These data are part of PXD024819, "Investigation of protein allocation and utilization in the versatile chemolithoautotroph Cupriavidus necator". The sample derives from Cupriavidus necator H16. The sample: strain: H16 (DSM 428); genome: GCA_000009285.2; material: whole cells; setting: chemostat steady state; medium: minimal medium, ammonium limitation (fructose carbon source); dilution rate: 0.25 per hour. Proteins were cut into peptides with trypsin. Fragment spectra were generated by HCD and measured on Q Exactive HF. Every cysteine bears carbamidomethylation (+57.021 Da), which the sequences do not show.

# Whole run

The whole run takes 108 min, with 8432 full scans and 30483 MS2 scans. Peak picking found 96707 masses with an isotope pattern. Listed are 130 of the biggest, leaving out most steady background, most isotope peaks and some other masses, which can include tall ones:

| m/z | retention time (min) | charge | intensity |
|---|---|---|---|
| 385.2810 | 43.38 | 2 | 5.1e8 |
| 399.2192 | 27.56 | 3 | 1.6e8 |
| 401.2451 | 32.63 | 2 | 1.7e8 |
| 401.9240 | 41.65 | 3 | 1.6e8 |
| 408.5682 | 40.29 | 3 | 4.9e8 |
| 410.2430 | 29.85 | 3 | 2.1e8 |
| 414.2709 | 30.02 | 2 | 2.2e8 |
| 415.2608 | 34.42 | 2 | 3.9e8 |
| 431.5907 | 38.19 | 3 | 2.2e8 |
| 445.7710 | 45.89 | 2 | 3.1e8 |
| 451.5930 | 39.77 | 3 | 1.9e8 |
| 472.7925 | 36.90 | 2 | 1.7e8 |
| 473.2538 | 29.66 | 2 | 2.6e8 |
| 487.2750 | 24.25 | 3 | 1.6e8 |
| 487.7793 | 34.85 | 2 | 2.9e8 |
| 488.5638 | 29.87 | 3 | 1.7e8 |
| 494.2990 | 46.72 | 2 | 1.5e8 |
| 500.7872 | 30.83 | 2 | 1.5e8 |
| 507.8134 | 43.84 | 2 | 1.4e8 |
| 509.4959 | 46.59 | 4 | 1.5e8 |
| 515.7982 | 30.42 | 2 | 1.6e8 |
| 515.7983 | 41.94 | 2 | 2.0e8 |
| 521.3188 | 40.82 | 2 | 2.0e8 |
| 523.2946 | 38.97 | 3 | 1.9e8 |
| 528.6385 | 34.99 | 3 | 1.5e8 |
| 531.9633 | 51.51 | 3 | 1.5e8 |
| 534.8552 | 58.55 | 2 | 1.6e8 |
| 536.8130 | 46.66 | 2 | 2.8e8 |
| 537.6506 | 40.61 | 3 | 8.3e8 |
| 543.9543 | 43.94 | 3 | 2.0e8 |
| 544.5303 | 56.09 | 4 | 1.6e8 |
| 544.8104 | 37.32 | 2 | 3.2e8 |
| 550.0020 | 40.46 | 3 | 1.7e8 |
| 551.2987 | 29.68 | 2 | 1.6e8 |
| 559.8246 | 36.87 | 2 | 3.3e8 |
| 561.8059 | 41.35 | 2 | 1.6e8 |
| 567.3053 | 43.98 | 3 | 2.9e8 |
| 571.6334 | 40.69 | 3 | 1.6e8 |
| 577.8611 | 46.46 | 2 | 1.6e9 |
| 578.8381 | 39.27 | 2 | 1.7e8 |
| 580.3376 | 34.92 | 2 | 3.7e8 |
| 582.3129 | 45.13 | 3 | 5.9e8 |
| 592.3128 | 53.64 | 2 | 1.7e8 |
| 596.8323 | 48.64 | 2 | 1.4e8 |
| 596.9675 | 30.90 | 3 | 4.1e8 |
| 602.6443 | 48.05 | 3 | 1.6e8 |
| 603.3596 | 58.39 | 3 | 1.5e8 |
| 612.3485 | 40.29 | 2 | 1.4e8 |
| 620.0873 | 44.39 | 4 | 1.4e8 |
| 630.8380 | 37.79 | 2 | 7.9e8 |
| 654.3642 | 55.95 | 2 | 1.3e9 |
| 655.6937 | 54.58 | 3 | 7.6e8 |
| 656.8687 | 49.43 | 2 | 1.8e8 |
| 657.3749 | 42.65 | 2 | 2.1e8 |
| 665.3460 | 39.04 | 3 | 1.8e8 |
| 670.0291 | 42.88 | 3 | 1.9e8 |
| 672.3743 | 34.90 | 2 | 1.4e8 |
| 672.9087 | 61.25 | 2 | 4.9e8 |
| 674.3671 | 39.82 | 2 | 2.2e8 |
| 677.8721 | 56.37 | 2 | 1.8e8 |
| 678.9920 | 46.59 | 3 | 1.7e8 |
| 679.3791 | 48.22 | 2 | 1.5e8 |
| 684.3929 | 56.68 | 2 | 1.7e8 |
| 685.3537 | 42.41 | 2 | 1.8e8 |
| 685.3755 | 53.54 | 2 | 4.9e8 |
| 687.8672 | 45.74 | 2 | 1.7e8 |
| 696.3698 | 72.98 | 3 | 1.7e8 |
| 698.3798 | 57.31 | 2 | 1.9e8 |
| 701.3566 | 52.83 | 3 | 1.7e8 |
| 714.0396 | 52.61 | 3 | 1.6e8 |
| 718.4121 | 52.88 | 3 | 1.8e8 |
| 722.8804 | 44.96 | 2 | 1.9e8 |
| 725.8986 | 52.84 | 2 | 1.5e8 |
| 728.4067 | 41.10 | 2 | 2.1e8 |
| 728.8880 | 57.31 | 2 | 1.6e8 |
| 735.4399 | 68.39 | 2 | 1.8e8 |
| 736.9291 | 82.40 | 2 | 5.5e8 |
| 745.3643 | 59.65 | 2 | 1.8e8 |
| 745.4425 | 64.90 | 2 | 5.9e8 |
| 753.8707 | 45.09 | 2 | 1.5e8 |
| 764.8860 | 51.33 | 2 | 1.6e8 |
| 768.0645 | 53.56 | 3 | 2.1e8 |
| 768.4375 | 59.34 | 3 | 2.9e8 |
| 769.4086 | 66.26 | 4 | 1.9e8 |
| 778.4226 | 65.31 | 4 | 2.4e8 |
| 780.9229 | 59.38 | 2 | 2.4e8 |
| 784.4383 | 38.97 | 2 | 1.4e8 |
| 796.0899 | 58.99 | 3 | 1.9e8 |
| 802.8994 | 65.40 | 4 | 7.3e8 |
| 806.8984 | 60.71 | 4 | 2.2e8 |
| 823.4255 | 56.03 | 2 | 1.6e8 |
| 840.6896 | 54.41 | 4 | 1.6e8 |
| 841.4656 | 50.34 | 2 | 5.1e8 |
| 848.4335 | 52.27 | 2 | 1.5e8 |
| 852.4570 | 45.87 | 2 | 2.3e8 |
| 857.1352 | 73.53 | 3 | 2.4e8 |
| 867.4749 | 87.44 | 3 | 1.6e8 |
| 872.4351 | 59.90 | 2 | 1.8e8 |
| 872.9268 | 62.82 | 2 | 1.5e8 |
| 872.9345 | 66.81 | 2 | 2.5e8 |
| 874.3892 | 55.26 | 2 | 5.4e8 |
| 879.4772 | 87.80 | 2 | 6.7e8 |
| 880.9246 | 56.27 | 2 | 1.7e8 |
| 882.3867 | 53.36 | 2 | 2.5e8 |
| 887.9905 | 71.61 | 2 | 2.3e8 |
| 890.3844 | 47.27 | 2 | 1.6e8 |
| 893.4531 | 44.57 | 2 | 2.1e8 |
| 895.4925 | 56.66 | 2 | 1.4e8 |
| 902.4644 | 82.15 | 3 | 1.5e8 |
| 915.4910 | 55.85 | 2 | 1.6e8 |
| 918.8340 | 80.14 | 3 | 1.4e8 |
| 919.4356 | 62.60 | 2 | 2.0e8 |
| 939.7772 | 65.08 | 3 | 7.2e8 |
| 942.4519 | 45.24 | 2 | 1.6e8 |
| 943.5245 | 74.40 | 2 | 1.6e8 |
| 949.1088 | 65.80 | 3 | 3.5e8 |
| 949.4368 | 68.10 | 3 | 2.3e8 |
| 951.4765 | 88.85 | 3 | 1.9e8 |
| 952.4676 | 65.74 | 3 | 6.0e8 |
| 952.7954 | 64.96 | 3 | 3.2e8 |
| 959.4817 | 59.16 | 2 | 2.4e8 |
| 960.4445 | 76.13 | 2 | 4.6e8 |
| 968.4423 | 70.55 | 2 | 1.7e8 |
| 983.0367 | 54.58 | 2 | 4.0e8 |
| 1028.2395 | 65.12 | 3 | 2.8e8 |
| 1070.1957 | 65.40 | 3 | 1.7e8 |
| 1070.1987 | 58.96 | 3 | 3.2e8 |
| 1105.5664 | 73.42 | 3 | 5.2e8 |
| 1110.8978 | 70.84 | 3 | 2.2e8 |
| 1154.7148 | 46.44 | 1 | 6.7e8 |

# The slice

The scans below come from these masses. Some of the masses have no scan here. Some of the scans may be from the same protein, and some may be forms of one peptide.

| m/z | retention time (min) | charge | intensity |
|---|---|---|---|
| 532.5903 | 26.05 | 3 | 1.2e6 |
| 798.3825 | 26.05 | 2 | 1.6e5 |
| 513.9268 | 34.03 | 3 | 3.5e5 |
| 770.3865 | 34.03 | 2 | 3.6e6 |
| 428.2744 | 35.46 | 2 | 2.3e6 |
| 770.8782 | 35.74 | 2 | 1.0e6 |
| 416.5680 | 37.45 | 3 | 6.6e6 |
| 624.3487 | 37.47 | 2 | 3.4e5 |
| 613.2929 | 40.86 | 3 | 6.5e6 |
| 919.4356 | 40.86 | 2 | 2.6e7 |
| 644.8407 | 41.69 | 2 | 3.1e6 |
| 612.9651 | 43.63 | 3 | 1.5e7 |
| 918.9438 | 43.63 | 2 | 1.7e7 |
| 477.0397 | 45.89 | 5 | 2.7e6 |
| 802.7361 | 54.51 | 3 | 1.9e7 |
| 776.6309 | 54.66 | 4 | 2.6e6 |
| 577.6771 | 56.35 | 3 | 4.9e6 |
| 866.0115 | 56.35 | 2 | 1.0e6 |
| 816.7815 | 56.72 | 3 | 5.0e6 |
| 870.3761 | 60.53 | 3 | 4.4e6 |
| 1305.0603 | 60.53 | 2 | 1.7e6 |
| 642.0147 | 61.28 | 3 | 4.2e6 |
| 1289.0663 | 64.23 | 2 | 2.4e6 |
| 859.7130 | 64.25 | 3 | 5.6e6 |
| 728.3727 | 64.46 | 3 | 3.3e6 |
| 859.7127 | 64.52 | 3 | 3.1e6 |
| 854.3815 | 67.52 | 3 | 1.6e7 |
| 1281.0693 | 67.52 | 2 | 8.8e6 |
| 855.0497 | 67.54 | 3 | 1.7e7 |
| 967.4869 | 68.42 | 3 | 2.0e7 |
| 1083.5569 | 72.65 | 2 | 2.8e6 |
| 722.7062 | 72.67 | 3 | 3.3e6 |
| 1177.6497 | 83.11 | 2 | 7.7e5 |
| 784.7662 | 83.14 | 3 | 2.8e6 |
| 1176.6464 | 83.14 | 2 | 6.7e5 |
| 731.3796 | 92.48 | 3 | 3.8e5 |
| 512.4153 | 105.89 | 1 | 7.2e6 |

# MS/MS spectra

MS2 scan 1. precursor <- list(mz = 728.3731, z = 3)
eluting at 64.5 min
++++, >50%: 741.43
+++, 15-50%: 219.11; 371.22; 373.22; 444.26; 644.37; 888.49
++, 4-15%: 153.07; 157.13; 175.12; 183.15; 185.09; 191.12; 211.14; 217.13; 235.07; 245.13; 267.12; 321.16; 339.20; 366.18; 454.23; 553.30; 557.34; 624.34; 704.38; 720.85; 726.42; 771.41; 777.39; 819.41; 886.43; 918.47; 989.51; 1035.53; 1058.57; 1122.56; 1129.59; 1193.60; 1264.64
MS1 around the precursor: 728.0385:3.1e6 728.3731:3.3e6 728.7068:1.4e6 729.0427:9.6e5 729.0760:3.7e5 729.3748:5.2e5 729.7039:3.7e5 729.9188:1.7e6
Rank 1: FAFPLGADVAASM[Oxidation]FPSLAPTR as its M+1 isotope 99%
Protein: PRTRC system protein D (PHG330, Q7WX12)
Assignments: y1 (175.12), int. PL-28 (183.15), int. PS (185.09), a2 (191.12), int. PL (211.14), int. FP-28 (217.13), b2 (219.11), int. SM[Oxidation] (235.07), int. FP (245.13), int. PLGA (339.20), b3 (366.18), y7(2+) (371.22), y3 (373.22), y4 (444.26), int. PLGAD (454.23), int. PLGADV (553.30), y5 (557.34), y6 (644.37), b7 (704.38), y7 (741.43), b8 (819.41), y8 (888.49), b9 (918.47), b10 (989.51), y9 (1035.53), y10 (1122.56), y11 (1193.60), y12 (1264.64)

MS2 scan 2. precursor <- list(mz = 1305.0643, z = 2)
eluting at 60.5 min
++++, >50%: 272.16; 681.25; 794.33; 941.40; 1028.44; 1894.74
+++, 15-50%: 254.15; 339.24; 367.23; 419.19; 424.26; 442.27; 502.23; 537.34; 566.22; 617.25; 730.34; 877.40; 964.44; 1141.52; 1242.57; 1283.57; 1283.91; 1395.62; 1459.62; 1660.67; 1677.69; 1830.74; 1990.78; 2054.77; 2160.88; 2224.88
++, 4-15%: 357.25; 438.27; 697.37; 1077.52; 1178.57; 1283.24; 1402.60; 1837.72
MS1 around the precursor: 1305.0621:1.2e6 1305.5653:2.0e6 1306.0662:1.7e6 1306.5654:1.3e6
Rank 1: VATIGLCGCW[Dioxidation]GCTLSFLDM[Oxidation]DER 90%
Protein: NAD-reducing hydrogenase HoxS subunit delta (hoxY, P22319)
Assignments: b3-18 (254.15), b3 (272.16), b4-18 (367.23), y3 (419.19), b5-18 (424.26), b5 (442.27), y4-64 (502.23), b6-18 (537.34), y4 (566.22), y5-64 (617.25), y5 (681.25), b7-18 (697.37), y6-64 (730.34), y6 (794.33), y7-64 (877.40), y7 (941.40), y8-64 (964.44), y8 (1028.44), y9-64 (1077.52), y9 (1141.52), y10-64 (1178.57), y10 (1242.57), y12-64 (1395.62), y11 (1402.60), y12 (1459.62), y13-17 (1660.67), y13 (1677.69), y15-64 (1830.74), y14 (1837.72), y15 (1894.74), y16-64 (1990.78), y16 (2054.77), y18-64 (2160.88), y18 (2224.88)

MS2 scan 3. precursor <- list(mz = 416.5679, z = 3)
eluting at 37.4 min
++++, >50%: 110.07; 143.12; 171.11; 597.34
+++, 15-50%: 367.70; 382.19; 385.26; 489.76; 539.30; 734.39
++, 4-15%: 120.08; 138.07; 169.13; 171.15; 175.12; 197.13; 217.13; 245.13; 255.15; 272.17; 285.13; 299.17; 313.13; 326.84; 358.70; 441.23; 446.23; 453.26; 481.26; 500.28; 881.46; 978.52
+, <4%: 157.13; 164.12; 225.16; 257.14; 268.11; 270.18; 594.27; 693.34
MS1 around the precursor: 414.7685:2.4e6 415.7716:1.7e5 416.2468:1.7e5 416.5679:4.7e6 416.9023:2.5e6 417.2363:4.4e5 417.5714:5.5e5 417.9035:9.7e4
Rank 1: AVVPFHPDIPR 99%
Protein: NAD-reducing hydrogenase HoxS subunit delta (hoxY, P22319)
Assignments: Imm-H (110.07), Imm-F (120.08), a2 (143.12), int. VP-28 (169.13), b2 (171.11), y1 (175.12), int. VP (197.13), int. PF-28 (217.13), int. PF (245.13), y2-17 (255.15), int. FH-28 (257.14), b3 (270.18), y2 (272.17), int. FH (285.13), y5(2+) (299.17), y8(3+) (326.84), y6-18(2+) (358.70), y6(2+) (367.70), int. PFH (382.19), y3 (385.26), y7(2+) (441.23), int. VPFH (481.26), y8(2+) (489.76), y4 (500.28), y9(2+) (539.30), int. PFHPD (594.27), y5 (597.34), y6 (734.39), y7 (881.46), y8 (978.52)

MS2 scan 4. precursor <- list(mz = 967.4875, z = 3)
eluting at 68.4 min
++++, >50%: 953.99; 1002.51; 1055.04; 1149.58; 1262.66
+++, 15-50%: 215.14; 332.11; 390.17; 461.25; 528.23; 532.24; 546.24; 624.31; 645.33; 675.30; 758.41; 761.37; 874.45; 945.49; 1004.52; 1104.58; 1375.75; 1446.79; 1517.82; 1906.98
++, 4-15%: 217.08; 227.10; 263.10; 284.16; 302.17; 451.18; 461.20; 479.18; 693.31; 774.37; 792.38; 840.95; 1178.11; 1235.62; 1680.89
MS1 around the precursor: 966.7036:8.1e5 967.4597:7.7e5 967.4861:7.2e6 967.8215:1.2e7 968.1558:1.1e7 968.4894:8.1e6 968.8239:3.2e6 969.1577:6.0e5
Rank 1: TLSEDFVTTPEYAALLFGALHYSQAR 99%
Protein: PRTRC system protein D (PHG330, Q7WX12)
Assignments: b2 (215.14), int. SE (217.08), int. PE (227.10), int. DF (263.10), b3-18 (284.16), b3 (302.17), int. SED (332.11), int. PEY (390.17), int. PEYA (461.20), y4 (461.25), int. SEDF (479.18), b5-18 (528.23), int. PEYAA (532.24), b5 (546.24), y5 (624.31), int. PEYAAL (645.33), b6-18 (675.30), b6 (693.31), y6 (761.37), b7-18 (774.37), b7 (792.38), y15(2+) (840.95), y7 (874.45), y8 (945.49), y17(2+) (953.99), y9 (1002.51), y18(2+) (1004.52), y19(2+) (1055.04), y20(2+) (1104.58), y10 (1149.58), y21(2+) (1178.11), y22(2+) (1235.62), y11 (1262.66), y12 (1375.75), y13 (1446.79), y14 (1517.82), y15 (1680.89), y17 (1906.98)

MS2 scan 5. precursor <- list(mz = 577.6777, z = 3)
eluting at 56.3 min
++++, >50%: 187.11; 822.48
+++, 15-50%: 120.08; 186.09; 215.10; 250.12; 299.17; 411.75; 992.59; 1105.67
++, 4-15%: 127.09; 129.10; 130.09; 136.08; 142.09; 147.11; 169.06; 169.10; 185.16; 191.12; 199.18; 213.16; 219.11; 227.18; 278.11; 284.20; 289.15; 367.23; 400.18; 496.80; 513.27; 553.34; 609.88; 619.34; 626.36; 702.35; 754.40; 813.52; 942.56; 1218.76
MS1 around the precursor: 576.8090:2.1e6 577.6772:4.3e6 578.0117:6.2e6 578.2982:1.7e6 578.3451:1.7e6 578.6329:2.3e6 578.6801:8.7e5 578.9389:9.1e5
Rank 1: DVGQLILGLPVHTLQK 99%
Protein: PRTRC system protein D (PHG330, Q7WX12)
Assignments: y1-18 (129.10), y1-17 (130.09), y1 (147.11), int. GQ (186.09), a2 (187.11), int. LI-28 (199.18), b2 (215.10), int. LI (227.18), int. ILG (284.20), int. GQL (299.17), int. GLPV (367.23), b4 (400.18), y7(2+) (411.75), y9(2+) (496.80), b5 (513.27), y10(2+) (553.34), y11(2+) (609.88), y7 (822.48), y9 (992.59), y11 (1218.76)

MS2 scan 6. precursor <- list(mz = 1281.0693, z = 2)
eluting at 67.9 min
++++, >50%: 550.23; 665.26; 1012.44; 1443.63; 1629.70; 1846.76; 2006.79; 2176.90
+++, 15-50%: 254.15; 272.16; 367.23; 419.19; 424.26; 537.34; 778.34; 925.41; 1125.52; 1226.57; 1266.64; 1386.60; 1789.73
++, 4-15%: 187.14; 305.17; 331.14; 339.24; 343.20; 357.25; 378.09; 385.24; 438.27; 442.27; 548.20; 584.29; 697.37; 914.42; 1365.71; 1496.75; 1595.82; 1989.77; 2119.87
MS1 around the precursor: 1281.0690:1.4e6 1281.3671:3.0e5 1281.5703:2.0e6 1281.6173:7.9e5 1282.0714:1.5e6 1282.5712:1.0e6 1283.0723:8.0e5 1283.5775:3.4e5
Compared with scan 2, this peptide measures about 47.99 Da lighter. Shared peaks include scan 2's b3, b5 and y3. Moved by the same mass: scan 2's y13 to 1629.70, y14 to 1789.73, y15 to 1846.76, y16 to 2006.79, y18 to 2176.90.
Rank 1: VATIGLCGCWGCTLSFLDMDER 99%
Protein: NAD-reducing hydrogenase HoxS subunit delta (hoxY, P22319)
Assignments: b3-18 (254.15), b3 (272.16), int. GLC (331.14), int. ATIG (343.20), a4 (357.25), b4-18 (367.23), int. CGC (378.09), b4 (385.24), y3 (419.19), b5-18 (424.26), b5 (442.27), b6-18 (537.34), y4 (550.23), y5 (665.26), b7-18 (697.37), y6 (778.34), b9-18 (914.42), y7 (925.41), y8 (1012.44), y9 (1125.52), y10 (1226.57), y11 (1386.60), y12 (1443.63), y13 (1629.70), y14 (1789.73), y15 (1846.76), y16-17 (1989.77), y16 (2006.79), y17 (2119.87), y18 (2176.90)

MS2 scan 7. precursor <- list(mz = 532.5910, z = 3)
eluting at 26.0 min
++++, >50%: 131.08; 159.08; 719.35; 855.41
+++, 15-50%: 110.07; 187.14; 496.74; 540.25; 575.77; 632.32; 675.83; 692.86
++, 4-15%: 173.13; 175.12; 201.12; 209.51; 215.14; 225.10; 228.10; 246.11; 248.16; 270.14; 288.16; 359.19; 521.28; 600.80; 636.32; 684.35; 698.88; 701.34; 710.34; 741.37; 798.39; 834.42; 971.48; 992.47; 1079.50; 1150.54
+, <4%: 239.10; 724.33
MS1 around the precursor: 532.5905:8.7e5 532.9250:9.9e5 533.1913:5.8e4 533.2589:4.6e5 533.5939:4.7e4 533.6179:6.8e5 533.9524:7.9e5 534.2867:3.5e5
Rank 1: SASSLASHGGGYFQAR 99%
Protein: PRTRC system protein D (PHG330, Q7WX12)
Assignments: Imm-H (110.07), a2 (131.08), b2 (159.08), int. SL-28 (173.13), y1 (175.12), int. SL (201.12), int. SH (225.10), b3-18 (228.10), b3 (246.11), int. SSL-18 (270.14), int. SSL (288.16), int. ASSL (359.19), y9(2+) (496.74), y4 (521.28), y10(2+) (540.25), y11(2+) (575.77), y12(2+) (632.32), y13(2+) (675.83), y5 (684.35), y14-18(2+) (710.34), y14(2+) (719.35), y6 (741.37), y9 (992.47), y10 (1079.50), y11 (1150.54)

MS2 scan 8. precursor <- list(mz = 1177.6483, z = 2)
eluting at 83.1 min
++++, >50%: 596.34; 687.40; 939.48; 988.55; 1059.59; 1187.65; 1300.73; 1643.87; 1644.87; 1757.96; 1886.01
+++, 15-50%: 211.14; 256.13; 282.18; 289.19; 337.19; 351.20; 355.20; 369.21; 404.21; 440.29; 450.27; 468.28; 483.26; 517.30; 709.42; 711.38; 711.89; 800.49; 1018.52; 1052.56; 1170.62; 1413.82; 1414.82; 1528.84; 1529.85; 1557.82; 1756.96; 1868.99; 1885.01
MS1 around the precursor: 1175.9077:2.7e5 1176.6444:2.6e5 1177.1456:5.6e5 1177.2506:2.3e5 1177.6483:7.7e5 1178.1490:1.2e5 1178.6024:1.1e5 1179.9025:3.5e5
Rank 1: LPASVQIDDLIQAGMIGLLDAAK as its M+2 isotope 99%
Protein: RNA polymerase sigma factor FliA (fliA, Q0K4L7)
Assignments: b2 (211.14), int. PAS (256.13), b3 (282.18), y3 (289.19), b4-18 (351.20), int. PASV (355.20), b4 (369.21), y4 (404.21), a5 (440.29), b5-18 (450.27), b5 (468.28), int. PASVQ (483.26), y5 (517.30), b6 (596.34), y7 (687.40), b7 (709.42), y8 (800.49), b9 (939.48), y10 (988.55), b10 (1052.56), y11 (1059.59), y12-17 (1170.62), y12 (1187.65), y13 (1300.73), y14 (1413.82), y14 isotope (1414.82), y15 (1528.84), y15 isotope (1529.85), y16 (1643.87), y16 isotope (1644.87), y17 (1756.96), y17 isotope (1757.96), y18 (1885.01), y18 isotope (1886.01)

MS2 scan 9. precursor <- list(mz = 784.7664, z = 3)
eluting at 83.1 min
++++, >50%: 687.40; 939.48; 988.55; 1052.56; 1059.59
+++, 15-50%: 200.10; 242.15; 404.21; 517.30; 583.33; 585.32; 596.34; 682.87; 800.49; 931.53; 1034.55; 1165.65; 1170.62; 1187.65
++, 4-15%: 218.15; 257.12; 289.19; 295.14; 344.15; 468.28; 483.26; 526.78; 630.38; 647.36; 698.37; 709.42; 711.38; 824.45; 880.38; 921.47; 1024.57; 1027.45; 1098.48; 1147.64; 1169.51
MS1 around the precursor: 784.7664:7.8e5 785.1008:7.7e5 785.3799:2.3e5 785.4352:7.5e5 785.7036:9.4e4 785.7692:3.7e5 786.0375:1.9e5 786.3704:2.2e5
Rank 1: LPASVQIDDLIQAGMIGLLDAAK 95%
Protein: RNA polymerase sigma factor FliA (fliA, Q0K4L7)
Assignments: int. QA (200.10), y2 (218.15), int. QI (242.15), int. QAG (257.12), y3 (289.19), int. IDD (344.15), y4 (404.21), b5 (468.28), int. PASVQ (483.26), y5 (517.30), y12-18(2+) (585.32), b6 (596.34), y6 (630.38), y7 (687.40), b7 (709.42), y8 (800.49), b8 (824.45), b9-18 (921.47), y9 (931.53), b9 (939.48), y10 (988.55), a10 (1024.57), b10-18 (1034.55), b10 (1052.56), y11 (1059.59), b11-18 (1147.64), b11 (1165.65), y12-17 (1170.62), y12 (1187.65)

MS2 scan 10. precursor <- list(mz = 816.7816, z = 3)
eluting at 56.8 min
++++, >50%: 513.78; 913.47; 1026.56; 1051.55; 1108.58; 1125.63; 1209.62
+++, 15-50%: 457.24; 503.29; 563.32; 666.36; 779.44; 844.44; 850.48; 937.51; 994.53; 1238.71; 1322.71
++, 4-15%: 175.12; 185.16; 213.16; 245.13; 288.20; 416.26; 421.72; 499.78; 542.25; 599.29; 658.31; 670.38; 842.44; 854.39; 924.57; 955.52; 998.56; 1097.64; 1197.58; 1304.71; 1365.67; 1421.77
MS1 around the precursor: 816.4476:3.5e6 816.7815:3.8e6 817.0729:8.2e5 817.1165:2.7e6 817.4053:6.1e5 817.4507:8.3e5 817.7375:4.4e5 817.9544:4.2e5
Rank 1: VGRTEDIAAIVLTGGGSALYSGAIR as its M+1 isotope 99%
Protein: PRTRC system protein D (PHG330, Q7WX12)
Assignments: y1 (175.12), int. IV-28 (185.16), int. IV (213.16), y2 (288.20), y4 (416.26), b8(2+) (421.72), b9(2+) (457.24), y5 (503.29), b10(2+) (513.78), b11(2+) (563.32), b6 (658.31), y6 (666.36), b13(2+) (670.38), y7 (779.44), b8 (842.44), y8 (850.48), b9 (913.47), y9 (937.51), y10 (994.53), a10 (998.56), b10 (1026.56), y11 (1051.55), a11 (1097.64), y12 (1108.58), b11 (1125.63), y13 (1209.62), b12 (1238.71), y14-18 (1304.71), y14 (1322.71), y15 (1421.77)

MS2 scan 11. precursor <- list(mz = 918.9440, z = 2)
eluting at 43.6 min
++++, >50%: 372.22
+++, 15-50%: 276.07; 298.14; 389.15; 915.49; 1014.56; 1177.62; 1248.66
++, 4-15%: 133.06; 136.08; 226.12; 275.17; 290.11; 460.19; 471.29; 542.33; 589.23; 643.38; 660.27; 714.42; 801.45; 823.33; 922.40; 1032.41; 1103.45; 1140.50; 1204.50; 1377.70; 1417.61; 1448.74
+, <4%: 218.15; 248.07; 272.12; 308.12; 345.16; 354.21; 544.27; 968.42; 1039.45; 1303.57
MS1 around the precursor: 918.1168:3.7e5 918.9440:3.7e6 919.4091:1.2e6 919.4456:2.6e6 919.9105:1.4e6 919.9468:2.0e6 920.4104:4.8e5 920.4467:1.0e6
Rank 1: DCLAEAYVNSATAVPGAK 99%
Protein: NAD-reducing hydrogenase HoxS subunit delta (hoxY, P22319)
Assignments: Imm-Y (136.08), y2 (218.15), int. PGA (226.12), a2 (248.07), int. AEA (272.12), y3 (275.17), b2 (276.07), int. CLA (345.16), y4-18 (354.21), y4 (372.22), b3 (389.15), b4 (460.19), y5 (471.29), y6 (542.33), b5 (589.23), b6 (660.27), y8 (714.42), y9 (801.45), b7 (823.33), y10 (915.49), b8 (922.40), y11 (1014.56), y12 (1177.62), y13 (1248.66), y14 (1377.70), y15 (1448.74)
Further peaks fit a co-eluting peptide: GSYLNVTAGTM[Oxidation]EEMYR, charge 2, m/z 919.41; its peaks: b3 (308.12), y8 (1032.41), y9 (1103.45), y10 (1204.50), y11 (1303.57), y12 (1417.61)

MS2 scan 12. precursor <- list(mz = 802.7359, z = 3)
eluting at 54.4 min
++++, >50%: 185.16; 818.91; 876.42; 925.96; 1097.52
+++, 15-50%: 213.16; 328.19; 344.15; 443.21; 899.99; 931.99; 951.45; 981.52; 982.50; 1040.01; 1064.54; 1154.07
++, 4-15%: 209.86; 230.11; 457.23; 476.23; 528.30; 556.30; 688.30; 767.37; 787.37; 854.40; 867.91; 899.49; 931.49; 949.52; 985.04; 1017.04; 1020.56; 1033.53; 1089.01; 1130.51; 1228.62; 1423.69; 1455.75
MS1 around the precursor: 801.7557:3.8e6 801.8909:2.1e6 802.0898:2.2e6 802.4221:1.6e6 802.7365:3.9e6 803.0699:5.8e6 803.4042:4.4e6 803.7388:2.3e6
Rank 1: VLDDLVN[Deamidated]GRPFDLPSSINRYD 99%
Protein: NAD-reducing hydrogenase HoxS subunit delta (hoxY, P22319)
Assignments: a2 (185.16), b2 (213.16), b3 (328.19), int. LDD (344.15), b4 (443.21), int. LDDL (457.23), y8(2+) (476.23), a5 (528.30), b5 (556.30), y6 (767.37), y14(2+) (818.91), y7 (854.40), y15-17(2+) (867.91), y15(2+) (876.42), y16(2+) (925.96), y8 (951.45), y17(2+) (982.50), y18(2+) (1040.01), y9 (1064.54), y19-17(2+) (1089.01), y19(2+) (1097.52), y20(2+) (1154.07), y12 (1423.69), b13 (1455.75)

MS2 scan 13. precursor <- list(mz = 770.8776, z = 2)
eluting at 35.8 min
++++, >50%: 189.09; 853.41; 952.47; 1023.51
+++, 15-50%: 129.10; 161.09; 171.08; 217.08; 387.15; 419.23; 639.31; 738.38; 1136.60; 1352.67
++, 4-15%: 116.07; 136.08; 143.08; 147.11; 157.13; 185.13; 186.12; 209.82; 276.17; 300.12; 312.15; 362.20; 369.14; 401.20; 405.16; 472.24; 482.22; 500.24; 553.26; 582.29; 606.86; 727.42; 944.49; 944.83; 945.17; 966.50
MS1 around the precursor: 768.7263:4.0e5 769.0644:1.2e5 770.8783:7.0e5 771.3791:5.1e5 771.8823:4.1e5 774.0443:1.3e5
Rank 1: STN[Deamidated]TIAVDVGYGNTK 98%
Protein: PRTRC system protein D (PHG330, Q7WX12)
Assignments: y1-18 (129.10), Imm-Y (136.08), y1 (147.11), int. IA-28 (157.13), a2 (161.09), b2-18 (171.08), int. IA (185.13), b2 (189.09), int. TN[Deamidated] (217.08), y3 (362.20), b4-18 (387.15), int. N[Deamidated]TIA (401.20), b4 (405.16), y4 (419.23), b5-18 (500.24), y5 (582.29), y6 (639.31), y7 (738.38), y8 (853.41), y9 (952.47), y10 (1023.51), y11 (1136.60), y13 (1352.67)

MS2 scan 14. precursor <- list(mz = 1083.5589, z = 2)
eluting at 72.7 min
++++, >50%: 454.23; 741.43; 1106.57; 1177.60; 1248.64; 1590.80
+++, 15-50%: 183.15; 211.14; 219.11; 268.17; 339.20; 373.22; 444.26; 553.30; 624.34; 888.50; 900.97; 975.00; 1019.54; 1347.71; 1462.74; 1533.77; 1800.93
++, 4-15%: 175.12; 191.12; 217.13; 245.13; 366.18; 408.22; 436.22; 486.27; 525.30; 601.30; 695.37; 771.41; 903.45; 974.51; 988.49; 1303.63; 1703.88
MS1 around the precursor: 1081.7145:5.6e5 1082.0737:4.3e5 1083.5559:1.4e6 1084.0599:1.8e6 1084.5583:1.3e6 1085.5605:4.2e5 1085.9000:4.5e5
Rank 1: FAFPLGADVAASMFPSLAPTR 99%
Protein: PRTRC system protein D (PHG330, Q7WX12)
Assignments: y1 (175.12), int. PL-28 (183.15), a2 (191.12), int. PL (211.14), int. FP-28 (217.13), b2 (219.11), int. FP (245.13), int. PLG (268.17), int. PLGA (339.20), b3 (366.18), y3 (373.22), y4 (444.26), int. PLGAD (454.23), int. PLGADV (553.30), y7 (741.43), y8 (888.50), y18(2+) (900.97), y19(2+) (974.51), y19(2+) isotope (975.00), y9 (1019.54), y10 (1106.57), y11 (1177.60), y12 (1248.64), y13 (1347.71), y14 (1462.74), y15 (1533.77), y16 (1590.80), y17 (1703.88), y18 (1800.93)

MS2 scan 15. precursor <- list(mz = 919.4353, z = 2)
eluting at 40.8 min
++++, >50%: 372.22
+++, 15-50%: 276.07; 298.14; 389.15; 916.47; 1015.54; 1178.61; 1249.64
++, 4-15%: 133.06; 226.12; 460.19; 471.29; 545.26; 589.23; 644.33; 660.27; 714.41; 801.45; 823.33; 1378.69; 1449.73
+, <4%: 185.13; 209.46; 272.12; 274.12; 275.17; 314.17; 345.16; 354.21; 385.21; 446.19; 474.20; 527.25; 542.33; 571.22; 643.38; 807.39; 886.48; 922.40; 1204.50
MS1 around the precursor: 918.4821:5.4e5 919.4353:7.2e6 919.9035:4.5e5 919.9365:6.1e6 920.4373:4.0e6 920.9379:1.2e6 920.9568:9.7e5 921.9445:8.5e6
Compared with scan 11, this peptide measures about 0.98 Da heavier. Shared peaks include that scan's b7, b8, y3, y4, y5, y6, y8 and y9. Shifted by that mass: scan 11's y10 to 916.47, y11 to 1015.54, y12 to 1178.61, y13 to 1249.64, y14 to 1378.69.
Rank 1: DCLAEAYVN[Deamidated]SATAVPGAK 99%
Protein: NAD-reducing hydrogenase HoxS subunit delta (hoxY, P22319)
Assignments: int. LA (185.13), int. PGA (226.12), int. AEA (272.12), int. CL (274.12), y3 (275.17), b2 (276.07), int. LAE (314.17), int. CLA (345.16), y4-18 (354.21), y4 (372.22), int. LAEA (385.21), b3 (389.15), b4 (460.19), y5 (471.29), int. CLAE (474.20), y6 (542.33), b5-18 (571.22), b5 (589.23), y7 (643.38), b6 (660.27), y8 (714.41), y9 (801.45), b7 (823.33), y10 (916.47), b8 (922.40), y11 (1015.54), y12 (1178.61), y13 (1249.64), y14 (1378.69), y15 (1449.73)

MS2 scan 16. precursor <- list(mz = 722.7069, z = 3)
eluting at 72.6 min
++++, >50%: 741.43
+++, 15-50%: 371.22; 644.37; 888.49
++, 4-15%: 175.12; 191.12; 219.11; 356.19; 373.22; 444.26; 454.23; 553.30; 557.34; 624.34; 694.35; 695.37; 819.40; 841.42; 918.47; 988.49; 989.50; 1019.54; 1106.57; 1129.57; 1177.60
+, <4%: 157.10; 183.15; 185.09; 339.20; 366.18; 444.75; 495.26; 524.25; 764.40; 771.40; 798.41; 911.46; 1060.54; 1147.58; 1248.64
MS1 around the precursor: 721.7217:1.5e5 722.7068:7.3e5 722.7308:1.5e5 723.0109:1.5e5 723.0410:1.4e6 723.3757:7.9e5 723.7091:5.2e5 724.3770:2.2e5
The same neutral mass as scan 14, at another charge and at about the same time. Recurring here: that scan's y3, y4, y7, y8, y9, y10, y11 and y12.
Rank 1: FAFPLGADVAASMFPSLAPTR 99%
Protein: PRTRC system protein D (PHG330, Q7WX12)
Assignments: int. PS-28 (157.10), y1 (175.12), int. PS (185.09), a2 (191.12), b2 (219.11), int. PLGA (339.20), y3-17 (356.19), b3 (366.18), y7(2+) (371.22), y3 (373.22), y4 (444.26), y8(2+) (444.75), int. PLGAD (454.23), int. PLGADV (553.30), y5 (557.34), y6 (644.37), y7 (741.43), b8 (819.40), y8 (888.49), b9 (918.47), b10 (989.50), y9 (1019.54), b11 (1060.54), y10 (1106.57), b12-18 (1129.57), b12 (1147.58), y11 (1177.60), y12 (1248.64)
Further peaks fit a co-eluting peptide: FGVPFSEVDTVFFGIGYER, charge 3, m/z 722.69; its peaks: y4 (524.25), y6 (694.35), y7 (841.42), y8 (988.49)

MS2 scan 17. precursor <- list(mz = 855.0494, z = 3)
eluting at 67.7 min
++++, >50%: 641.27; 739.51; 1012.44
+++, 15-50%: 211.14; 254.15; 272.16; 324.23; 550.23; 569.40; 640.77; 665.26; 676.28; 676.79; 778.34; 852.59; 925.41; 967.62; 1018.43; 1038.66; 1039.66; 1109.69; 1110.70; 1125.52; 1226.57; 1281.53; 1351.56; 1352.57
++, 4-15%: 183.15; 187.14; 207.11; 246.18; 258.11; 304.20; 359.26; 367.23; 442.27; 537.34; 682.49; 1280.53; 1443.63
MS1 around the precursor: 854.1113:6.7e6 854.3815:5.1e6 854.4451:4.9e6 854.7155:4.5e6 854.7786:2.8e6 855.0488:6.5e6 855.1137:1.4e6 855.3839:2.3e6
Rank 1: VATIGLCGCWGCTLSFLDMDER as its M+2 isotope 90%
Protein: NAD-reducing hydrogenase HoxS subunit delta (hoxY, P22319)
Assignments: b3-18 (254.15), b3 (272.16), b4-18 (367.23), b5 (442.27), b6-18 (537.34), y4 (550.23), y5 (665.26), y6 (778.34), y7 (925.41), y8 (1012.44), y9 (1125.52), y10 (1226.57), y12 (1443.63)

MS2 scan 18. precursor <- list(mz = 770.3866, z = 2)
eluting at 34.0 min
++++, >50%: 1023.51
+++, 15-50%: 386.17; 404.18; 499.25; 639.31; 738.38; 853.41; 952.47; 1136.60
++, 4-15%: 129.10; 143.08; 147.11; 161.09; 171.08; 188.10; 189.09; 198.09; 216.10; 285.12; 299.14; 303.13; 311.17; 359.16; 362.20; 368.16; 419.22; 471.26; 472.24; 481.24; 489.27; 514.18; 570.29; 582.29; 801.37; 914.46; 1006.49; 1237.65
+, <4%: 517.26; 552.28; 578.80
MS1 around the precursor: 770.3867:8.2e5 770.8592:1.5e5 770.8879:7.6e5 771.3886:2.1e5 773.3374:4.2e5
Compared with scan 13, this peptide measures about 0.98 Da lighter. Recurring here: scan 13's y4, y5, y6, y7, y8, y9, y10 and y11. Moved by the same mass: that scan's b4 to 404.18.
Rank 1: STNTIAVDVGYGNTK 99%
Protein: PRTRC system protein D (PHG330, Q7WX12)
Assignments: y1-18 (129.10), y1 (147.11), a2 (161.09), b2-18 (171.08), int. TN-28 (188.10), b2 (189.09), int. TN-18 (198.09), int. TN (216.10), b3-18 (285.12), b3 (303.13), y3 (362.20), b4-18 (386.17), b4 (404.18), y4 (419.22), a5 (489.27), b5-18 (499.25), b5 (517.26), b6-18 (570.29), y5 (582.29), y6 (639.31), y7 (738.38), y8 (853.41), y9 (952.47), y10-17 (1006.49), y10 (1023.51), y11 (1136.60), y12 (1237.65)

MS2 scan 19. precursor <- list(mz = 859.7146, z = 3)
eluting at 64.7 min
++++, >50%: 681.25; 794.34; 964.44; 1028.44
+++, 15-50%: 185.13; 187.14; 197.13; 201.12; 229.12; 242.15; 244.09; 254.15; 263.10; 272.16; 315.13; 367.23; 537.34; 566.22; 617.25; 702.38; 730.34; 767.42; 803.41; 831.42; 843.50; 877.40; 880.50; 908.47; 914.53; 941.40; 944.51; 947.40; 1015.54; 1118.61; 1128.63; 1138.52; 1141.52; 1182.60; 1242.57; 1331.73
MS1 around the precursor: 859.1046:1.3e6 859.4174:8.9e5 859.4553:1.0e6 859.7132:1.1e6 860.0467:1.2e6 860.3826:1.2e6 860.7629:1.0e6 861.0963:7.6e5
Against scan 6, this peptide measures about 16.00 Da heavier. Recurring here: scan 6's b3. Shifted by that mass: that scan's y4 to 566.22, y5 to 681.25, y6 to 794.34, y7 to 941.40, y8 to 1028.44.
Rank 1: VATIGLCGCWGCTLSFLDM[Oxidation]DER 90%
Protein: NAD-reducing hydrogenase HoxS subunit delta (hoxY, P22319)
Assignments: b3-18 (254.15), b3 (272.16), b4-18 (367.23), b6-18 (537.34), y4 (566.22), y5-64 (617.25), y5 (681.25), y6-64 (730.34), y6 (794.34), y7-64 (877.40), y7 (941.40), y8-64 (964.44), y8 (1028.44), y9 (1141.52), y10 (1242.57)

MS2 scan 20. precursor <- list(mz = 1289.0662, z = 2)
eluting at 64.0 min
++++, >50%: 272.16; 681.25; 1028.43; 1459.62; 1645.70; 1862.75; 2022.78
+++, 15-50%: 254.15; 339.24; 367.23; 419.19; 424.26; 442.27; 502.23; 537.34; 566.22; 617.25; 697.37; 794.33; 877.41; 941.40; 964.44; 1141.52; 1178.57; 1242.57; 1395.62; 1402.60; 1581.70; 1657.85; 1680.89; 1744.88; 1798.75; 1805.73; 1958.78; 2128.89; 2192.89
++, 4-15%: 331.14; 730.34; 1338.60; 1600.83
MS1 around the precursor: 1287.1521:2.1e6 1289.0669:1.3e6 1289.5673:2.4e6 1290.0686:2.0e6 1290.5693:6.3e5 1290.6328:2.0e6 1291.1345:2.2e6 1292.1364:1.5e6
Same neutral mass as scan 19, in a different charge state. The peaks in common include that scan's b3, y4, y5, y6, y7, y8, y9 and y10.
Rank 1: VATIGLCGCWGCTLSFLDM[Oxidation]DER 99%
Protein: NAD-reducing hydrogenase HoxS subunit delta (hoxY, P22319)
Assignments: b3-18 (254.15), b3 (272.16), int. GLC (331.14), b4-18 (367.23), y3 (419.19), b5-18 (424.26), b5 (442.27), y4-64 (502.23), b6-18 (537.34), y4 (566.22), y5-64 (617.25), y5 (681.25), b7-18 (697.37), y6-64 (730.34), y6 (794.33), y7-64 (877.41), y7 (941.40), y8-64 (964.44), y8 (1028.43), y9 (1141.52), y10-64 (1178.57), y10 (1242.57), y11-64 (1338.60), y12-64 (1395.62), y11 (1402.60), y12 (1459.62), y13-64 (1581.70), y13 (1645.70), y15-64 (1798.75), y14 (1805.73), y15 (1862.75), y16-64 (1958.78), y16 (2022.78), y18-64 (2128.89), y18 (2192.89)

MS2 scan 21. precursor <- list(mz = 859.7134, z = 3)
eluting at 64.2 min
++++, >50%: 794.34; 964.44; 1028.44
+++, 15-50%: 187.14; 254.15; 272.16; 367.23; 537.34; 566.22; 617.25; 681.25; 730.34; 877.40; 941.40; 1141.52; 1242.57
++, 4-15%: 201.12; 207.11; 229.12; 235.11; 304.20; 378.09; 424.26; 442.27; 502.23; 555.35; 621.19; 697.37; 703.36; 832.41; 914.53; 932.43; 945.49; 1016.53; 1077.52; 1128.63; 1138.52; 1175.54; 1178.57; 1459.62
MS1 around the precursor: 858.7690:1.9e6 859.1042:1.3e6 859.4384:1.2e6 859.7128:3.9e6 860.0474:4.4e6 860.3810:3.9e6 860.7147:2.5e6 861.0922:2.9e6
The same neutral mass as scan 20, at another charge and at about the same time. Recurring here: that scan's y4, y5, y6, y7, y8, y9, y10 and y12.
Rank 1: VATIGLCGCWGCTLSFLDM[Oxidation]DER 99%
Protein: NAD-reducing hydrogenase HoxS subunit delta (hoxY, P22319)
Assignments: int. LS (201.12), int. SF-28 (207.11), int. LD (229.12), int. SF (235.11), b3-18 (254.15), b3 (272.16), b4-18 (367.23), int. CGC (378.09), b5-18 (424.26), b5 (442.27), y4-64 (502.23), b6-18 (537.34), b6 (555.35), y4 (566.22), y5-64 (617.25), y5 (681.25), b7-18 (697.37), y6-64 (730.34), y6 (794.34), y7-64 (877.40), b9 (932.43), y7 (941.40), y8-64 (964.44), y8 (1028.44), y9-64 (1077.52), y9 (1141.52), b11 (1175.54), y10-64 (1178.57), y10 (1242.57), y12 (1459.62)

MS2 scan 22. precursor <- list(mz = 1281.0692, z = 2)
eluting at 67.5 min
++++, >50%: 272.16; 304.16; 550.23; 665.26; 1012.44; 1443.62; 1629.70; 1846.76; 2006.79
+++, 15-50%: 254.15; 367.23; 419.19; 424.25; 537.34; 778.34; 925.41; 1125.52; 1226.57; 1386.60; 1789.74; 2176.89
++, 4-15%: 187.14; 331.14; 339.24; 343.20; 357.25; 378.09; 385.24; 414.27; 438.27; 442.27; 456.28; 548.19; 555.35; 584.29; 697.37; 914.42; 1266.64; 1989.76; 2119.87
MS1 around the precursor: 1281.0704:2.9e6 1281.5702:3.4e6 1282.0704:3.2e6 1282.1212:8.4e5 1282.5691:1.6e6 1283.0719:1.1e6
The same precursor as scan 6 and at about the same time. Recurring here: scan 6's y11, y12, y13, y14, y15, y16, y17 and y18.
Rank 1: VATIGLCGCWGCTLSFLDMDER 99%
Protein: NAD-reducing hydrogenase HoxS subunit delta (hoxY, P22319)
Assignments: b3-18 (254.15), b3 (272.16), y2 (304.16), int. GLC (331.14), int. ATIG (343.20), a4 (357.25), b4-18 (367.23), int. CGC (378.09), b4 (385.24), a5 (414.27), y3 (419.19), b5-18 (424.25), b5 (442.27), b6-18 (537.34), y4 (550.23), b6 (555.35), y5 (665.26), b7-18 (697.37), y6 (778.34), b9-18 (914.42), y7 (925.41), y8 (1012.44), y9 (1125.52), y10 (1226.57), y11 (1386.60), y12 (1443.62), y13 (1629.70), y14 (1789.74), y15 (1846.76), y16-17 (1989.76), y16 (2006.79), y17 (2119.87), y18 (2176.89)

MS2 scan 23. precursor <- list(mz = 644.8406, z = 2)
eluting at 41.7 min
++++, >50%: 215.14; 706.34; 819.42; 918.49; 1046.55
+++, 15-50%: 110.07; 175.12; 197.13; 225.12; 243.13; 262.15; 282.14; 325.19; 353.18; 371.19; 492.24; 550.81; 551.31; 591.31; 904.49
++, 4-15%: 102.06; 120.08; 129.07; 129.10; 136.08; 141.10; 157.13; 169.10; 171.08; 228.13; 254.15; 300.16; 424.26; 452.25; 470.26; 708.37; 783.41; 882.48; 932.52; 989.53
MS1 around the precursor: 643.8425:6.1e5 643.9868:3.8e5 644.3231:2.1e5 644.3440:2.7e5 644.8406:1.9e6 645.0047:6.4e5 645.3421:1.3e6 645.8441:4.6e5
Rank 1: EIGAVLDVTESR 99%
Protein: RNA polymerase sigma factor FliA (fliA, Q0K4L7)
Assignments: a1 (102.06), int. GA (129.07), y1 (175.12), a2 (215.14), b2-18 (225.12), int. GAV (228.13), b2 (243.13), y2 (262.15), b3-18 (282.14), b3 (300.16), b4-18 (353.18), b4 (371.19), b5-18 (452.25), b5 (470.26), y4 (492.24), y5 (591.31), y6 (706.34), y7 (819.42), y8 (918.49), y9 (989.53), y10 (1046.55)

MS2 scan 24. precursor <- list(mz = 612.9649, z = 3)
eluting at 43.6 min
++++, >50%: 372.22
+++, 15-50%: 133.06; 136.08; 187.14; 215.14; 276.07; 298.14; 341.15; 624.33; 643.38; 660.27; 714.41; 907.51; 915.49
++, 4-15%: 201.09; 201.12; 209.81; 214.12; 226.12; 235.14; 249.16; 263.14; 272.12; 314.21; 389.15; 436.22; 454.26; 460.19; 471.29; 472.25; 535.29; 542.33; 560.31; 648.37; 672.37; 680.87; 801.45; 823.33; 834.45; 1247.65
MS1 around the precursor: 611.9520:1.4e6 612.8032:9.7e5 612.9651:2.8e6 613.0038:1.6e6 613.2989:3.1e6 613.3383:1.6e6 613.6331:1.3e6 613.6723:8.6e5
Same neutral mass as scan 11, in a different charge state and at about the same time. Recurring here: that scan's b6, b7, y4, y5, y6, y8, y9 and y10.
Rank 1: DCLAEAYVNSATAVPGAK 99%
Protein: NAD-reducing hydrogenase HoxS subunit delta (hoxY, P22319)
Assignments: Imm-Y (136.08), int. AE (201.09), y2-17 (201.12), int. VN (214.12), int. PGA (226.12), int. YV-28 (235.14), int. YV (263.14), int. AEA (272.12), b2 (276.07), y4 (372.22), b3 (389.15), b4 (460.19), y5 (471.29), y6 (542.33), y7 (643.38), b6 (660.27), y8 (714.41), y9 (801.45), b7 (823.33), y10 (915.49)
Further peaks fit a co-eluting peptide: TLVYLPQDPHIGISQR, charge 3, m/z 613.00; its peaks: b2 (215.14), b3 (314.21), y5 (560.31), y8 (907.51), y11 (1247.65)

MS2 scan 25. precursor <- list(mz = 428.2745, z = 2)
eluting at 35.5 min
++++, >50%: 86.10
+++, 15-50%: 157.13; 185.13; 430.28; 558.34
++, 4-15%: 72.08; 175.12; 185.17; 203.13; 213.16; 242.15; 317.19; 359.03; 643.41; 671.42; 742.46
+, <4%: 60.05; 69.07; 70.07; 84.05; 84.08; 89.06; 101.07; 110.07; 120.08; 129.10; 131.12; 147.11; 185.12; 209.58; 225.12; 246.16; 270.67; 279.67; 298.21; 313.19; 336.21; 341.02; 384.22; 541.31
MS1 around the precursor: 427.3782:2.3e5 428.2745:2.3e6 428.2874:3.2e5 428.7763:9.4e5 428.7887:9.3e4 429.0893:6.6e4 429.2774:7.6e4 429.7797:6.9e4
Rank 1: IALQLAAR 99%
Protein: RNA polymerase sigma factor FliA (fliA, Q0K4L7)
Assignments: Imm-Q-17 (84.05), Imm-L/I (86.10), Imm-Q (101.07), a2 (157.13), y1 (175.12), b2 (185.13), int. LQ (242.15), y2 (246.16), y5(2+) (279.67), b3 (298.21), int. ALQ (313.19), y3 (317.19), y6(2+) (336.21), int. QLAA (384.22), y4 (430.28), y5-17 (541.31), y5 (558.34), y6 (671.42), y7 (742.46)

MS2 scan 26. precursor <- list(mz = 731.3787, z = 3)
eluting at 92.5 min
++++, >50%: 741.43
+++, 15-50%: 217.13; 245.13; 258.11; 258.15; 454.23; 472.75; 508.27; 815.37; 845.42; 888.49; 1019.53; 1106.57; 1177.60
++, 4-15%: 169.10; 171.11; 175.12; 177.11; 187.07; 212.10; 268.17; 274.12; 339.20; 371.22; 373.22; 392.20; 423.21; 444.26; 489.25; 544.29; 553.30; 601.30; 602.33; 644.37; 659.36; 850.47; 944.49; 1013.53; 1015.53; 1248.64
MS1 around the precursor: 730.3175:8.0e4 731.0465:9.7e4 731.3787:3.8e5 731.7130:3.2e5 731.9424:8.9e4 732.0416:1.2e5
Compared with scan 14, this peptide measures about 26.01 Da heavier. Shared peaks include scan 14's y3, y4, y7, y8, y9, y10, y11 and y12. Shifted by that mass: scan 14's b2 to 245.13, b3 to 392.20.
Rank 1: [Delta:H(2)C(2)]-FAFPLGADVAASMFPSLAPTR 60%
Protein: PRTRC system protein D (PHG330, Q7WX12), if the peptide is right
Assignments: int. AP (169.10), int. LG (171.11), y1 (175.12), int. AD (187.07), a2 (217.13), b2 (245.13), int. PLG (268.17), int. PLGA (339.20), y7(2+) (371.22), y3 (373.22), b3 (392.20), y4 (444.26), int. PLGAD (454.23), b4 (489.25), int. PLGADV (553.30), b5 (602.33), y6 (644.37), b6 (659.36), y7 (741.43), b8 (845.42), y8 (888.49), b9 (944.49), b10 (1015.53), y9 (1019.53), y10 (1106.57), y11 (1177.60), y12 (1248.64)

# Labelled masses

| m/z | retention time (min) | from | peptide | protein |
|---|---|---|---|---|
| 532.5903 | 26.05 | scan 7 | SASSLASHGGGYFQAR | PHG330 |
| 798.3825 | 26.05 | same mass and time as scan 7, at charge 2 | SASSLASHGGGYFQAR | PHG330 |
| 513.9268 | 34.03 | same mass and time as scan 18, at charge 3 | STNTIAVDVGYGNTK | PHG330 |
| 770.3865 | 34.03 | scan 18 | STNTIAVDVGYGNTK | PHG330 |
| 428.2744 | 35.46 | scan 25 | IALQLAAR | fliA |
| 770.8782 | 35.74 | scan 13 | STN[Deamidated]TIAVDVGYGNTK | PHG330 |
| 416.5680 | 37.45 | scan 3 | AVVPFHPDIPR | hoxY |
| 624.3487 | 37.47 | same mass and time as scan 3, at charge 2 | AVVPFHPDIPR | hoxY |
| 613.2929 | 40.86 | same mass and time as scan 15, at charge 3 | DCLAEAYVN[Deamidated]SATAVPGAK | hoxY |
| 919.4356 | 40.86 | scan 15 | DCLAEAYVN[Deamidated]SATAVPGAK | hoxY |
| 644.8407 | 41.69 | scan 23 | EIGAVLDVTESR | fliA |
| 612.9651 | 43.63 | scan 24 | DCLAEAYVNSATAVPGAK | hoxY |
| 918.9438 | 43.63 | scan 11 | DCLAEAYVNSATAVPGAK | hoxY |
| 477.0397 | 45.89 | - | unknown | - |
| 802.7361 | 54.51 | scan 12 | VLDDLVN[Deamidated]GRPFDLPSSINRYD | hoxY |
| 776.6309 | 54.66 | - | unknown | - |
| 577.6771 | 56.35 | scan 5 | DVGQLILGLPVHTLQK | PHG330 |
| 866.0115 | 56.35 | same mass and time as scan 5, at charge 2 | DVGQLILGLPVHTLQK | PHG330 |
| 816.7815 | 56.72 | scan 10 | VGRTEDIAAIVLTGGGSALYSGAIR as its M+1 isotope | PHG330 |
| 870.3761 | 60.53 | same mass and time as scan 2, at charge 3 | VATIGLCGCW[Dioxidation]GCTLSFLDM[Oxidation]DER | hoxY |
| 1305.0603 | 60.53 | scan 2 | VATIGLCGCW[Dioxidation]GCTLSFLDM[Oxidation]DER | hoxY |
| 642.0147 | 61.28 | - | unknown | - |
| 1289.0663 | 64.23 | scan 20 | VATIGLCGCWGCTLSFLDM[Oxidation]DER | hoxY |
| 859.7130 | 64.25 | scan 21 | VATIGLCGCWGCTLSFLDM[Oxidation]DER | hoxY |
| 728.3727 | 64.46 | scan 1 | FAFPLGADVAASM[Oxidation]FPSLAPTR as its M+1 isotope | PHG330 |
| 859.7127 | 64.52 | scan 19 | VATIGLCGCWGCTLSFLDM[Oxidation]DER | hoxY |
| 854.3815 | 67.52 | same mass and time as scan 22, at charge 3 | VATIGLCGCWGCTLSFLDMDER | hoxY |
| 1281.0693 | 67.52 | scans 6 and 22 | VATIGLCGCWGCTLSFLDMDER | hoxY |
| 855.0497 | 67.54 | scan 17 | VATIGLCGCWGCTLSFLDMDER as its M+2 isotope | hoxY |
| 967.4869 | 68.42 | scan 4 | TLSEDFVTTPEYAALLFGALHYSQAR | PHG330 |
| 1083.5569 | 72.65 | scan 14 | FAFPLGADVAASMFPSLAPTR | PHG330 |
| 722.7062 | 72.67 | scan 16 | FAFPLGADVAASMFPSLAPTR | PHG330 |
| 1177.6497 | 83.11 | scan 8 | LPASVQIDDLIQAGMIGLLDAAK as its M+2 isotope | fliA |
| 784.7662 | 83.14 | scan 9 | LPASVQIDDLIQAGMIGLLDAAK | fliA |
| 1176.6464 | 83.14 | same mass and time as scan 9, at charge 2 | LPASVQIDDLIQAGMIGLLDAAK | fliA |
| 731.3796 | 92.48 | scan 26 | [Delta:H(2)C(2)]-FAFPLGADVAASMFPSLAPTR (uncertain) | PHG330, if the peptide is right |
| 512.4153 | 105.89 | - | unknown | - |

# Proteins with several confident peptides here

- Scans 1, 4, 5, 7, 10, 13, 14, 16 and 18: 6 peptides of PRTRC system protein D (PHG330, Q7WX12). These scans cover residues 2-53, 83-124 and 275-299 of its 332 residues. Scan 26 may belong here too.
- Scans 2, 3, 6, 11, 12, 15, 17, 19, 20, 21, 22 and 24: 4 peptides of NAD-reducing hydrogenase HoxS subunit delta (hoxY, P22319). These scans cover residues 33-54, 130-158 and 189-209 of its 209 residues.
- Scans 8, 9, 23 and 25: 3 peptides of RNA polymerase sigma factor FliA (fliA, Q0K4L7). These scans cover residues 24-54 and 207-218 of its 238 residues.